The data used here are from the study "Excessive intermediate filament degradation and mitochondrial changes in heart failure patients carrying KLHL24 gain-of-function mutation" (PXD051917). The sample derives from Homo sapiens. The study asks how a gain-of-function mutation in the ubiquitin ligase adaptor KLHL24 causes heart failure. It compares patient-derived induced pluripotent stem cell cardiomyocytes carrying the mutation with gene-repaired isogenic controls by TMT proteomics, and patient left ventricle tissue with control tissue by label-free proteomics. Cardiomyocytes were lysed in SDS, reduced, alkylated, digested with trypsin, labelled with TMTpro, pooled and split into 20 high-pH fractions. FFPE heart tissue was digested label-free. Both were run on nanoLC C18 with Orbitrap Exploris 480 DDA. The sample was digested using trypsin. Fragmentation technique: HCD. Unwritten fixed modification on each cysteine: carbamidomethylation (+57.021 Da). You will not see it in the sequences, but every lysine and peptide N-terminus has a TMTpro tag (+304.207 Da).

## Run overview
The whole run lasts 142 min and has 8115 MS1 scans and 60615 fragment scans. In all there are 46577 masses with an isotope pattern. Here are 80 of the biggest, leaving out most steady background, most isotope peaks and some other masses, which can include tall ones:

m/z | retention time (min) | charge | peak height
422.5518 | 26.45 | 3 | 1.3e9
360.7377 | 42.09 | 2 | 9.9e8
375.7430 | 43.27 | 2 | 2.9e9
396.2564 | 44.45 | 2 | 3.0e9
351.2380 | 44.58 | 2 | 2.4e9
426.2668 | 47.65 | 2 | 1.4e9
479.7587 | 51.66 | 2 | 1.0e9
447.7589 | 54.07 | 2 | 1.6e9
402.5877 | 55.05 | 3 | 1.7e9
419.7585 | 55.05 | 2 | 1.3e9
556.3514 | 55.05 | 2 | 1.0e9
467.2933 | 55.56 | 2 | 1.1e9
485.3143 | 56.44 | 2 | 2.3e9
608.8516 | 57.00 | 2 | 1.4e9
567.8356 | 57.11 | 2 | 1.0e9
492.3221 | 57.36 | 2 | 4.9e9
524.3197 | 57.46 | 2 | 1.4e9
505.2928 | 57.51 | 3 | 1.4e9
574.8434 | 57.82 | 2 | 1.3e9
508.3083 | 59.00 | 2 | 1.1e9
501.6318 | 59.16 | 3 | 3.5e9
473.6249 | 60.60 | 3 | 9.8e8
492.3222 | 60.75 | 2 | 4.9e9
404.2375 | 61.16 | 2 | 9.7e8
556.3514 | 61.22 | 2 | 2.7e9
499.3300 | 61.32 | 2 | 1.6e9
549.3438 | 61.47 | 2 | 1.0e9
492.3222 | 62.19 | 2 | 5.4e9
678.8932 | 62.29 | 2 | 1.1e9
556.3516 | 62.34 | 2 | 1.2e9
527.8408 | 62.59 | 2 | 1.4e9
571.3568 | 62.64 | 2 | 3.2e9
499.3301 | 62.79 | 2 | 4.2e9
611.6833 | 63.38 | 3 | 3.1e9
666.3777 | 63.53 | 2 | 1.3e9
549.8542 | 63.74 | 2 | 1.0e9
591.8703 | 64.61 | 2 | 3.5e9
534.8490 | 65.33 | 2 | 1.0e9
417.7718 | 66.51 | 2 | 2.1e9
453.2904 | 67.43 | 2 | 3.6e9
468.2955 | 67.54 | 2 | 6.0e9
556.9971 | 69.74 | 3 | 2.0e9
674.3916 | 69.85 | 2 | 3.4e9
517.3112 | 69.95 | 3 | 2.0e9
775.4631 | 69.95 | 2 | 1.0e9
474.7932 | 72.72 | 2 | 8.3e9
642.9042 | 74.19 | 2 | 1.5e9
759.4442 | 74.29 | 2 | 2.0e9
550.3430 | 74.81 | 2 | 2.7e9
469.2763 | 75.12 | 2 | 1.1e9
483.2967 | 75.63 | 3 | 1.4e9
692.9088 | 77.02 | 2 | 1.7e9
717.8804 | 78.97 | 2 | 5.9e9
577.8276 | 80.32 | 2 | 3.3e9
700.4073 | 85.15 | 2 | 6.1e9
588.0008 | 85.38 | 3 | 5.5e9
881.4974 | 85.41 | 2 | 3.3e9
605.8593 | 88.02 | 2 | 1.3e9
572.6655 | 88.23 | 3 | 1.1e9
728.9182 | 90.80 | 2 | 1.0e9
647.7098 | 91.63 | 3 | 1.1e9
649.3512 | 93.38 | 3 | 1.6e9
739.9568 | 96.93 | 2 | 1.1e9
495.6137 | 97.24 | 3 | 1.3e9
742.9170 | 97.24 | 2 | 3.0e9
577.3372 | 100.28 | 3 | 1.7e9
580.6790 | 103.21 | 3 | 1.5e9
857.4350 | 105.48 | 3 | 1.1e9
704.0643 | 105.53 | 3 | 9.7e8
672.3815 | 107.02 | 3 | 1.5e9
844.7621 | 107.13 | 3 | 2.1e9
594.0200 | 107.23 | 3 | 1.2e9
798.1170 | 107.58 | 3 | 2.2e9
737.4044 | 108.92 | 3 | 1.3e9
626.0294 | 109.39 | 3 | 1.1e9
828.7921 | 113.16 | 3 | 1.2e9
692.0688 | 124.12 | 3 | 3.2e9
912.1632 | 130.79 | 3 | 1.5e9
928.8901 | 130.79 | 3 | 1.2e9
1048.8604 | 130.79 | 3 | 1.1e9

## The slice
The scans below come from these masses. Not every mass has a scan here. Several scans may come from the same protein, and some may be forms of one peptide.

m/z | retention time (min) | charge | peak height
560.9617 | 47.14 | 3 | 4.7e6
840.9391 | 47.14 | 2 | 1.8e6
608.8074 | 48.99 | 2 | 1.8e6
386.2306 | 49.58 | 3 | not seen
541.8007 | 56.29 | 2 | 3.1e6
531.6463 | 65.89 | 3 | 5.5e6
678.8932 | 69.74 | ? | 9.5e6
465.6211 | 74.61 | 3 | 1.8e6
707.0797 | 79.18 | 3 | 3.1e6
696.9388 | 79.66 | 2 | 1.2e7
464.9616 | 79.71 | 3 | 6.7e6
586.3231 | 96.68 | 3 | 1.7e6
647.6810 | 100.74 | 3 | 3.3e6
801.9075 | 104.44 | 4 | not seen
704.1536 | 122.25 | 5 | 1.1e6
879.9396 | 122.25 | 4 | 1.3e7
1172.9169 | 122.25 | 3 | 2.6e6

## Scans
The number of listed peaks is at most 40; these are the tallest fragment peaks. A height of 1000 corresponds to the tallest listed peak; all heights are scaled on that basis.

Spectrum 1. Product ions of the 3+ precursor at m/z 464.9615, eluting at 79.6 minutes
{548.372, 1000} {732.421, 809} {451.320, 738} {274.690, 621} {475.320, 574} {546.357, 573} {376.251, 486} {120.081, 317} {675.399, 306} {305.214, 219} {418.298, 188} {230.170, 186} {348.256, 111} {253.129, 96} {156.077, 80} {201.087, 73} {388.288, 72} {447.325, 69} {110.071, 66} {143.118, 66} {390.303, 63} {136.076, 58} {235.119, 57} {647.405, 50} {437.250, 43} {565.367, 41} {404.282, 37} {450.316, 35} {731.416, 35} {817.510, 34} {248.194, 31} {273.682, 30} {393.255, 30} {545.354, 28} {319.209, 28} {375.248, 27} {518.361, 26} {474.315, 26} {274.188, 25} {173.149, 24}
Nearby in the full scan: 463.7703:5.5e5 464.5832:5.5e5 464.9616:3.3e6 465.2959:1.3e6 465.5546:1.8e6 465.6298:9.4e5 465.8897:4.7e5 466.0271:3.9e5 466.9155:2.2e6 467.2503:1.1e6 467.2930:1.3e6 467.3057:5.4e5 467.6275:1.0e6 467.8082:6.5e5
Peak identities:
internal AE	201.087
y2++	274.690
intact tag	305.214
a1	348.256
b1	376.251
a2	447.325
y1	451.320
b2	475.320
a3	518.361
b3	546.357
y2	548.372
a4	647.405
b4	675.399
b5	732.421
Rank 1: AVAEGIPK, 99%

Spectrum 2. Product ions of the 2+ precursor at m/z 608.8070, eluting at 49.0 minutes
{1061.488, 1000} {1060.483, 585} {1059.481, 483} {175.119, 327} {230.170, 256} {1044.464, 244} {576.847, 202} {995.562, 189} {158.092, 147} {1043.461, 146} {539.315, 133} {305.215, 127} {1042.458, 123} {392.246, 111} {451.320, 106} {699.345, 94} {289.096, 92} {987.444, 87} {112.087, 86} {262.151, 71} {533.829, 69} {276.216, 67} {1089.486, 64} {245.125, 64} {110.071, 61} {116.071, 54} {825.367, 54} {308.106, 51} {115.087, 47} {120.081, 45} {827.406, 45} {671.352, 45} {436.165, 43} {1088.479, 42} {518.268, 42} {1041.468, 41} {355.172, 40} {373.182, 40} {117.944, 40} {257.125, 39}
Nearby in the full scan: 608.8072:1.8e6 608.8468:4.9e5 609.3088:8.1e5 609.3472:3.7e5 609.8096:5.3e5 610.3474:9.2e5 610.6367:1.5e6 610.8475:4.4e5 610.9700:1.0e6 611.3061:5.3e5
Peak identities:
imm. R-NH3	112.087
imm. F	120.081
y1-NH3	158.092
y1	175.119
y2-NH3	245.125
y2	262.151
intact tag	305.215
y3-NH3	373.182
b1	392.246
internal FCQ	436.165
y4	518.268
b2	539.315
a3	671.352
b3	699.345
y6	825.367
b4	827.406
Rank 1: SFCQQSR, 99%

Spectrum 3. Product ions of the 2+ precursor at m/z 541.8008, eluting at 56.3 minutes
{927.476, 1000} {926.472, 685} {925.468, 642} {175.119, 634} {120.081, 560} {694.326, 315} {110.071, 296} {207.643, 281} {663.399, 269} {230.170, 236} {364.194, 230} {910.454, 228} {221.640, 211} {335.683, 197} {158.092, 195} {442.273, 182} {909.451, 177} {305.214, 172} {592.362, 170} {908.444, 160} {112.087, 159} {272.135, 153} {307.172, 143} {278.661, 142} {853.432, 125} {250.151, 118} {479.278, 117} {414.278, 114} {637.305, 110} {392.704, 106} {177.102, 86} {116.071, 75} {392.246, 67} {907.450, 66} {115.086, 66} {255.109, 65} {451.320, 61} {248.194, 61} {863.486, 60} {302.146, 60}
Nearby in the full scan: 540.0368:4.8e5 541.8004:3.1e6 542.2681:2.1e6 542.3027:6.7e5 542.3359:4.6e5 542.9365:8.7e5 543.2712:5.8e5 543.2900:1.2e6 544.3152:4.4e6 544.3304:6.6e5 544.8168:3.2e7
Peak identities:
imm. R-NH3	112.087
y1-NH3	158.092
y1	175.119
y2-NH3	272.135
intact tag	305.214
b1	392.246
b2	479.278
b3	592.362
b4	663.399
Rank 1: SSLAMNR, 99%

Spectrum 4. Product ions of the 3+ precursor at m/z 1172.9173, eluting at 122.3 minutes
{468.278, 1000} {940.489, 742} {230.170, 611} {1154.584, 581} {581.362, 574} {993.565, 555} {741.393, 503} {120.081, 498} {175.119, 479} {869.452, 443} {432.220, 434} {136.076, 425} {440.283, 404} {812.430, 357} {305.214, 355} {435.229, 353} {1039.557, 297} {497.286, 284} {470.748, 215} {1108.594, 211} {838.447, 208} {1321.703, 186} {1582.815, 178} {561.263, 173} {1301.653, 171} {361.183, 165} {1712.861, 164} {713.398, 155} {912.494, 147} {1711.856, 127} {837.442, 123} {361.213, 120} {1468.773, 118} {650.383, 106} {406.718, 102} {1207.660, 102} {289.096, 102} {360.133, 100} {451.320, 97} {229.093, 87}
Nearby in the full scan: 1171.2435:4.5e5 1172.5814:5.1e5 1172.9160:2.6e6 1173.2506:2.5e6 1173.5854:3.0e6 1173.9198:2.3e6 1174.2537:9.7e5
Peak identities:
imm. F	120.081
imm. Y	136.076
y1	175.119
internal NN	229.093
internal CAG	289.096
intact tag	305.214
internal CAGA	360.133
y3	361.183
y4	432.220
a1	440.283
b1	468.278
y6++	497.286
y5	561.263
b2	581.362
a3	713.398
b3	741.393
b4	812.430
b5	869.452
a6	912.494
b6	940.489
y6	993.565
b7	1039.557
y7	1108.594
b8	1154.584
y8	1207.660
b9	1301.653
y9	1321.703
y10	1468.773
y11	1582.815
y12	1711.856
y12 isotope	1712.861
Rank 1: YLCAGAVDFYNNLENFNVDKEAGER, 99%

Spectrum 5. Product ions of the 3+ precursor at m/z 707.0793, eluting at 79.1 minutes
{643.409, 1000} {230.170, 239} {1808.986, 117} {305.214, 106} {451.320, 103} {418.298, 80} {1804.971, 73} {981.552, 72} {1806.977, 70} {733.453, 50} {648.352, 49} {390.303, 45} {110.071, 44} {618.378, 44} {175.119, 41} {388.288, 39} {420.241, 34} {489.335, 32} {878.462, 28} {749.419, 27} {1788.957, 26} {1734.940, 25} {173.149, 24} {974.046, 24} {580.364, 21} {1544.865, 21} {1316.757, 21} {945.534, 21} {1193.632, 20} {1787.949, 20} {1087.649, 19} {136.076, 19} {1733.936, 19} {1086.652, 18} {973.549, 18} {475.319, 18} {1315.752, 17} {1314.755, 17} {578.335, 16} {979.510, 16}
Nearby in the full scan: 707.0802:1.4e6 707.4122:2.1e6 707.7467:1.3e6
Peak identities:
intact tag	305.214
a1	390.303
b1	418.298
y1	451.320
b2	489.335
y2	580.364
b3	618.378
b4	749.419
b5	878.462
b6	979.510
Rank 1: IAEMETQKEK, 90%

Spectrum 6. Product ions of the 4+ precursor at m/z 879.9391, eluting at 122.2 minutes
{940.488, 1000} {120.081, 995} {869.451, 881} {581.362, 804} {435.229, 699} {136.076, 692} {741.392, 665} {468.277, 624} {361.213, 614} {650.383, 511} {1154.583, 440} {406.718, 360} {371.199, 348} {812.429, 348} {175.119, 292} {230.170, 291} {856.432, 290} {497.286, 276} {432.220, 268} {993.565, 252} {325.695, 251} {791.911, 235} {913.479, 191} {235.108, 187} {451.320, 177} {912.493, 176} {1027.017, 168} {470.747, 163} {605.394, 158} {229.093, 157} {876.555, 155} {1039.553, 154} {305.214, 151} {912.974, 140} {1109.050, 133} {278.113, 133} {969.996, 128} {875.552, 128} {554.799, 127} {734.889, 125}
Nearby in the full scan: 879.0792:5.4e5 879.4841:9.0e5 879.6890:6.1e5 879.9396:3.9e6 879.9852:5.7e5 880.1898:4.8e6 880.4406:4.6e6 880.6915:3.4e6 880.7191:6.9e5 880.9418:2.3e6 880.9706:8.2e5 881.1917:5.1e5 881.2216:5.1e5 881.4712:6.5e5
The same neutral mass as scan 4, in a different charge state and at about the same time. Shared peaks include that scan's b5, b6, b7, b8, y1, y4, y6 and y6++.
Peak identities:
imm. F	120.081
imm. Y	136.076
y1	175.119
internal NN	229.093
internal YN	278.113
intact tag	305.214
y4	432.220
b1	468.277
y6++	497.286
y7++	554.799
b2	581.362
y10++	734.889
b3	741.392
y11++	791.911
b4	812.429
y12++	856.432
b5	869.451
a6	912.493
y13++	912.974
y13++ isotope	913.479
b6	940.488
y14++	969.996
y6	993.565
y15++	1027.017
b7	1039.553
b8	1154.583
Rank 1: YLCAGAVDFYNNLENFNVDKEAGER, 99%

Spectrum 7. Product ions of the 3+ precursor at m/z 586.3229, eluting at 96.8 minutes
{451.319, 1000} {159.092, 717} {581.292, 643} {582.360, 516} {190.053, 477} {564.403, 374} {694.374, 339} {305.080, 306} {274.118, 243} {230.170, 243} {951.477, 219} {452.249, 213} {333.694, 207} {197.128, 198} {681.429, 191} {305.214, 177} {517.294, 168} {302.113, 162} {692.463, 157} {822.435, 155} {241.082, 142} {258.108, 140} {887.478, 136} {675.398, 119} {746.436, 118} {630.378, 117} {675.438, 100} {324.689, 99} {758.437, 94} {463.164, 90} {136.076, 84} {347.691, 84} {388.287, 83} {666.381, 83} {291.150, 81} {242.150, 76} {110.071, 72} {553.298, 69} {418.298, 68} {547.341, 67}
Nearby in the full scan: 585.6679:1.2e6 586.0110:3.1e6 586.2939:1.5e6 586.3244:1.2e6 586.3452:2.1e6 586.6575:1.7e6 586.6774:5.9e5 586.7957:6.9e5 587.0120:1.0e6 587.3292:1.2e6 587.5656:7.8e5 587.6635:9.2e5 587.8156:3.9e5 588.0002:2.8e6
Peak identities:
imm. W	159.092
intact tag	305.214
b1	418.298
y1	451.319
b2	547.341
b3	675.398
b4	746.436
Rank 1: LEQAWMNEK, 65%
Another precursor seems to contribute: M[+15.9949]ELQEIQLK (3+), giving y2 564.403, b2 581.292, y3 692.463, b3 694.374, b4 822.435, b5 951.477

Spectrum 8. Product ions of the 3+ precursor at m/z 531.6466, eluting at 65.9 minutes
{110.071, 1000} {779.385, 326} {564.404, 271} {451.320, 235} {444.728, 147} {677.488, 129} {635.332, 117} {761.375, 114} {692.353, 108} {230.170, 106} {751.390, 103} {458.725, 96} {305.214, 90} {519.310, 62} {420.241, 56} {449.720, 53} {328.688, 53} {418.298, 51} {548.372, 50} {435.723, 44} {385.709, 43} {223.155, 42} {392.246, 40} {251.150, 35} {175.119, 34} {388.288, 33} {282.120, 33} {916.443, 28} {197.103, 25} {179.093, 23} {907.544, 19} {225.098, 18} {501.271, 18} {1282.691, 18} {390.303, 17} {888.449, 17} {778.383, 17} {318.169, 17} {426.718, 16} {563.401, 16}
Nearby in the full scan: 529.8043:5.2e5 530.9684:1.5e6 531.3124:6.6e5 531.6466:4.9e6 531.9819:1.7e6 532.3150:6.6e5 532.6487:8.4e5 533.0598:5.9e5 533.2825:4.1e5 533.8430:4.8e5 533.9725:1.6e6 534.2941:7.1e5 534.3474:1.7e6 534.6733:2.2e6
Peak identities:
imm. H	110.071
internal SH-CO	197.103
internal HL-CO	223.155
internal SH	225.098
internal HL	251.150
internal GSH	282.120
intact tag	305.214
b1	392.246
b6-H2O++	449.720
y1	451.320
b6++	458.725
y2	564.404
b3	635.332
y3	677.488
b4	692.353
a5	751.390
b5-H2O	761.375
b5	779.385
a6	888.449
b6	916.443
Rank 1: SQDGSHLLK, 99%

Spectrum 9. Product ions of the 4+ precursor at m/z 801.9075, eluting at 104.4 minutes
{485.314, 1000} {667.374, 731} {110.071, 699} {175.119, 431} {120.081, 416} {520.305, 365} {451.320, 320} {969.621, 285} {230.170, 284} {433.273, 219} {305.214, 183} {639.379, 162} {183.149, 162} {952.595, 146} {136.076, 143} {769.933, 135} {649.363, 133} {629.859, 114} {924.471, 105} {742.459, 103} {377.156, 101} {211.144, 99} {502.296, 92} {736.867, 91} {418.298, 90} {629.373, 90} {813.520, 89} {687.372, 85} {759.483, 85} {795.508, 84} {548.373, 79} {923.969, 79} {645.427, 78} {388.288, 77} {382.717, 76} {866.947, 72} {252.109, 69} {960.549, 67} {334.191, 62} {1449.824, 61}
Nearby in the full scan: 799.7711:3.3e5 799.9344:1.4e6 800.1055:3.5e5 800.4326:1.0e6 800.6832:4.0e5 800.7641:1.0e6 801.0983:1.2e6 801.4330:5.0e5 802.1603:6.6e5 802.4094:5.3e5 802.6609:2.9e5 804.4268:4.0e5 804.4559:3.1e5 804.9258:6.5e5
Peak identities:
imm. H	110.071
imm. F	120.081
y1	175.119
internal PI-CO	183.149
internal PI	211.144
internal HN	252.109
intact tag	305.214
b1	433.273
y8++	485.314
b2-H2O	502.296
b2	520.305
y5-NH3	629.373
y11++	629.859
a3	639.379
b3-H2O	649.363
b3	667.374
y12++	687.372
b10++	736.867
y6-NH3	742.459
y6	759.483
y15++	866.947
y16++	923.969
y16++ isotope	924.471
y8-NH3	952.595
b6	960.549
y8	969.621
Rank 1: QSFPPVCTHNMLDDSSDPILTTIRR, 90%

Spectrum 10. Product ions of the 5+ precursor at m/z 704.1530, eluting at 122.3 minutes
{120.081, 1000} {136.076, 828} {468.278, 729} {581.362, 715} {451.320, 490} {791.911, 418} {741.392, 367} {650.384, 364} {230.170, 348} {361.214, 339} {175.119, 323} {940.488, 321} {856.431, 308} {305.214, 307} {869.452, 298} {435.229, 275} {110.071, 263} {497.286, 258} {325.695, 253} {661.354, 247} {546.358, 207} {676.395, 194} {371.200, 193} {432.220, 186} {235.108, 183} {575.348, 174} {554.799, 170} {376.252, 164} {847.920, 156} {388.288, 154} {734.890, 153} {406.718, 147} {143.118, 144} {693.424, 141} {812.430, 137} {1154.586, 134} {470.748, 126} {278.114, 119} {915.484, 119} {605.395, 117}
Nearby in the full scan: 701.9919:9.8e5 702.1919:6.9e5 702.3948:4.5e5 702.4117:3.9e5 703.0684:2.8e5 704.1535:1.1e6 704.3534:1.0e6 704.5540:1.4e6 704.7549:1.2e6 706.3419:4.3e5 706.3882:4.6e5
Same neutral mass as scan 6, in a different charge state and at about the same time. The peaks in common include scan 6's b8, y1, y4, y6++, y7++, y10++, y11++ and y12++.
Peak identities:
imm. F	120.081
imm. Y	136.076
y1	175.119
internal YN	278.114
intact tag	305.214
y4	432.220
b1	468.278
y6++	497.286
y7++	554.799
b2	581.362
y9++	661.354
y10++	734.890
b3	741.392
y11++	791.911
b4	812.430
y12-NH3++	847.920
y12++	856.431
b5	869.452
b6	940.488
b8	1154.586
Rank 1: YLCAGAVDFYNNLENFNVDKEAGER, 99%

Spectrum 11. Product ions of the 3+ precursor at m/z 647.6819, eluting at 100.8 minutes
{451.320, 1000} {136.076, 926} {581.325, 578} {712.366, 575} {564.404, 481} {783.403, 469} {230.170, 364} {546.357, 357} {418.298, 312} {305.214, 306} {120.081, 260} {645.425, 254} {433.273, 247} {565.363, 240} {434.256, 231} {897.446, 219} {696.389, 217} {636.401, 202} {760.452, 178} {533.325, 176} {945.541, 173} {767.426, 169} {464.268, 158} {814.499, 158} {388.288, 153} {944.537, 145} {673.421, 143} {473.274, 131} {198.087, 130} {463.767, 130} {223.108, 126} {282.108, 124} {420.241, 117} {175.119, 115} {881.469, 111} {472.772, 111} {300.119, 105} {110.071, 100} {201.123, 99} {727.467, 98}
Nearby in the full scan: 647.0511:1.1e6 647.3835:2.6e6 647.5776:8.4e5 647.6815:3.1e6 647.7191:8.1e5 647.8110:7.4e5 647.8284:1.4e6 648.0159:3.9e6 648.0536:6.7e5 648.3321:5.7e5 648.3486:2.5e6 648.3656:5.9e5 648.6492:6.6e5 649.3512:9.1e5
Peak identities:
imm. F	120.081
imm. Y	136.076
intact tag	305.214
b1	434.256
y1	451.320
y2	564.404
b2	581.325
b3	712.366
y3	727.467
b4	783.403
y4	814.499
b5	897.446
Rank 1: EFMANTESYLK, 99%

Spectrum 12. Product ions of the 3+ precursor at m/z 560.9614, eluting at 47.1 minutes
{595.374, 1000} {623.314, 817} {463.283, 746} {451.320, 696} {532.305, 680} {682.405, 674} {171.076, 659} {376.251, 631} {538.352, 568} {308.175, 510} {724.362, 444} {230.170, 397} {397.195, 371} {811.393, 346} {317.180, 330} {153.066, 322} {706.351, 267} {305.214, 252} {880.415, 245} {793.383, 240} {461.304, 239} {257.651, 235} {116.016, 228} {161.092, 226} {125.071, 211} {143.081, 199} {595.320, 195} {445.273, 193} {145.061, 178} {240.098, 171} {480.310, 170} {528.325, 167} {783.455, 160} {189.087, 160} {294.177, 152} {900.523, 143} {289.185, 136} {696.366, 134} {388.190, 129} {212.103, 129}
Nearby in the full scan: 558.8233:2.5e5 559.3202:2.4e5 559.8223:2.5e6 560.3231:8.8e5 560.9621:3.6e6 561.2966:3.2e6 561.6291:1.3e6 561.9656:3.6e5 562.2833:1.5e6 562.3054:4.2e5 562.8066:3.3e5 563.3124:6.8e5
Peak identities:
internal SG	145.061
internal TS-CO	161.092
internal TS-H2O	171.076
internal TS	189.087
y3-H2O++	289.185
intact tag	305.214
b1	376.251
b2-H2O	445.273
y1	451.320
b2	463.283
y2	538.352
a3	595.320
y3	595.374
b3	623.314
y4	682.405
a4	696.366
b4-H2O	706.351
b4	724.362
y5	783.455
b5-H2O	793.383
b5	811.393
b6-H2O	880.415
Rank 1: ASCTSSTSGSK, 99%

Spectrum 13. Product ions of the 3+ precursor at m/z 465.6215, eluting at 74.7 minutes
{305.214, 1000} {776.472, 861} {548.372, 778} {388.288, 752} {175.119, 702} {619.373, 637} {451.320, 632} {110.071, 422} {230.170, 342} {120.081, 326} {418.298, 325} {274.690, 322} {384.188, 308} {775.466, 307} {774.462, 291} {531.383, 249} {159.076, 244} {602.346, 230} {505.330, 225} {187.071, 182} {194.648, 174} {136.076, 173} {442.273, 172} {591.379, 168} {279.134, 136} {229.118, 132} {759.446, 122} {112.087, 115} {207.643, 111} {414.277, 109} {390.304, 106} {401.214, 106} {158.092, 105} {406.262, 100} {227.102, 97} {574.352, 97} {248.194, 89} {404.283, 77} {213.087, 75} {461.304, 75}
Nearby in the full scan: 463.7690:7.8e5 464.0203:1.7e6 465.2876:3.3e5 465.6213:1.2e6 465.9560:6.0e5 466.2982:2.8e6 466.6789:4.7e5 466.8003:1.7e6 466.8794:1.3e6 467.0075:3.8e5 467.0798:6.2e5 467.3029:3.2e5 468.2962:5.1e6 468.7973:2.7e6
Peak identities:
y2++	274.690
intact tag	305.214
a1	390.304
b1	418.298
y1	451.320
y2	548.372
a3	591.379
b3-NH3	602.346
b3	619.373
Rank 1: LNSIDPK, 80%

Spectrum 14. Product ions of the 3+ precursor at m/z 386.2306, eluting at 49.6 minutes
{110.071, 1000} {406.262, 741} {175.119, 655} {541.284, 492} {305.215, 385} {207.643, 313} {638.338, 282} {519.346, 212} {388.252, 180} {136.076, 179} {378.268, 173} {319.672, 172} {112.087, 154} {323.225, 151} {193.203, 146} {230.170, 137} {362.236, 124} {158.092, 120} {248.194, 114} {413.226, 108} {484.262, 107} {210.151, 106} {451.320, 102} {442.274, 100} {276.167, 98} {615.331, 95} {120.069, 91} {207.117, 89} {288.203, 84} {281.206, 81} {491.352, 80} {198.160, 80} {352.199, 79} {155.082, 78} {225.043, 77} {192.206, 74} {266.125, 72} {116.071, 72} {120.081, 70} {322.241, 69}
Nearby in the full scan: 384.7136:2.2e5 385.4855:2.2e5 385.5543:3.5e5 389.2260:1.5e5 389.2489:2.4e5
Peak identities:
imm. H	110.071
imm. R-NH3	112.087
internal PG	155.082
y1-NH3	158.092
y1	175.119
y3++	207.117
internal GAH	266.125
y2	276.167
intact tag	305.215
y6++	319.672
a1	378.268
b1	406.262
y3	413.226
y4	484.262
a2	491.352
b2	519.346
y5	541.284
y6	638.338
Rank 1: TLPGAHTR, 99%

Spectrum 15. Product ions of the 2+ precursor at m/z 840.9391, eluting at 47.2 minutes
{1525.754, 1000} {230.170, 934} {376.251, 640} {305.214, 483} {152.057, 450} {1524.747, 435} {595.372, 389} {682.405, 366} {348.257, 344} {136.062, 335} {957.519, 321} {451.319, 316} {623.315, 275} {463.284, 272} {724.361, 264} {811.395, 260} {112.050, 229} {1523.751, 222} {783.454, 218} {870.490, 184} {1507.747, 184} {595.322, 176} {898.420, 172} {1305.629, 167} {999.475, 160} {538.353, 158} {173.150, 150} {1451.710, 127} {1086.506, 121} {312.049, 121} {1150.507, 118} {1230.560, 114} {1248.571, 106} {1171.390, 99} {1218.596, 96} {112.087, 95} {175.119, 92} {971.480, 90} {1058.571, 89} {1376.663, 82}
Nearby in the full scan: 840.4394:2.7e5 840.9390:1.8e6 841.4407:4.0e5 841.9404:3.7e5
The same neutral mass as scan 12, in a different charge state and at about the same time. Shared peaks include scan 12's b3, b4, b5, y1, y2, y3, y4 and y5.
Peak identities:
intact tag	305.214
a1	348.257
b1	376.251
y1	451.319
b2	463.284
y2	538.353
a3	595.322
y3	595.372
b3	623.315
y4	682.405
b4	724.361
y5	783.454
b5	811.395
y6	870.490
b6	898.420
y7	957.519
a7	971.480
b7	999.475
y8	1058.571
b8	1086.506
y9	1218.596
b10	1230.560
y10	1305.629
Rank 1: ASCTSSTSGSK, 99%

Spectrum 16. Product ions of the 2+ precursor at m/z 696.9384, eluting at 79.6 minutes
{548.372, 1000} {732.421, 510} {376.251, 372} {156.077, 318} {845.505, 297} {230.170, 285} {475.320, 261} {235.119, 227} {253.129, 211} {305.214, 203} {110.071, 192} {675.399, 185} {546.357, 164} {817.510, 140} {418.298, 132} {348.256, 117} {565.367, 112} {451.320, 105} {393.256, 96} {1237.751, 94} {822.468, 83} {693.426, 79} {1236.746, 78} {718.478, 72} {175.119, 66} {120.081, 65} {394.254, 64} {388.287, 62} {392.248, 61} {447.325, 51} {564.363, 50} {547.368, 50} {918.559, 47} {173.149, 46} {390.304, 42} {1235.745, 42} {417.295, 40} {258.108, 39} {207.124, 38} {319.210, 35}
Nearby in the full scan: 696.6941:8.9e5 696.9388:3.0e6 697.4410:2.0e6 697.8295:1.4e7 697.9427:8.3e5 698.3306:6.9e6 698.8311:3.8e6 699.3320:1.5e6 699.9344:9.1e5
Same neutral mass as scan 1, in a different charge state and at about the same time. Recurring here: scan 1's b1, b2, b3, b4, b5, y1 and y2.
Peak identities:
internal AEG	258.108
intact tag	305.214
a1	348.256
b1	376.251
a2	447.325
y1	451.320
b2	475.320
b3	546.357
y2	548.372
b4	675.399
y4	718.478
b5	732.421
a6	817.510
b6	845.505
y6	918.559
Rank 1: AVAEGIPK, 99%

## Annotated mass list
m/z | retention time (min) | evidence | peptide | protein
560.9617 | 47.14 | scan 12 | ASCTSSTSGSK | GYS1
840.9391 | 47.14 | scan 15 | ASCTSSTSGSK | GYS1
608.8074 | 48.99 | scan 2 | SFCQQSR | GYS1
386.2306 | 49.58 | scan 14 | TLPGAHTR | COL6A6
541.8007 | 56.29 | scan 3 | SSLAMNR | SMC4
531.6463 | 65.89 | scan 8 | SQDGSHLLK | BCKDK
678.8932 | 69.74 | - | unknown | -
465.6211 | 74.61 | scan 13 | LNSIDPK (uncertain) | COL6A6, if the peptide is right
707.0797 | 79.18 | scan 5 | IAEMETQKEK | SMC4
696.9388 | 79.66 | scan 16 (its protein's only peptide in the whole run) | AVAEGIPK | MMUT (rests on one peptide)
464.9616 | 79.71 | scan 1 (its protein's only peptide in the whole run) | AVAEGIPK | MMUT (rests on one peptide)
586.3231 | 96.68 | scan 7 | LEQAWMNEK (uncertain) | GINS4, if the peptide is right
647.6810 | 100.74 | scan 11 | EFMANTESYLK | GINS4
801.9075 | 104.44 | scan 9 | QSFPPVCTHNMLDDSSDPILTTIRR | GYS1
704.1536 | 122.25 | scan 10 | YLCAGAVDFYNNLENFNVDKEAGER | GYS1
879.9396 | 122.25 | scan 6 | YLCAGAVDFYNNLENFNVDKEAGER | GYS1
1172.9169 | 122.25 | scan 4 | YLCAGAVDFYNNLENFNVDKEAGER | GYS1

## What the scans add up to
- Scans 2, 4, 6, 9, 10, 12 and 15: 4 peptides of Glycogen [starch] synthase, muscle (GYS1, P13807). These scans cover residues 212-236, 438-462, 573-579 and 697-707 of its 737 residues.
- Scans 3 and 5: 2 peptides of Structural maintenance of chromosomes protein 4 (SMC4, Q9NTJ3). These scans cover residues 334-343 and 588-594 of its 1288 residues.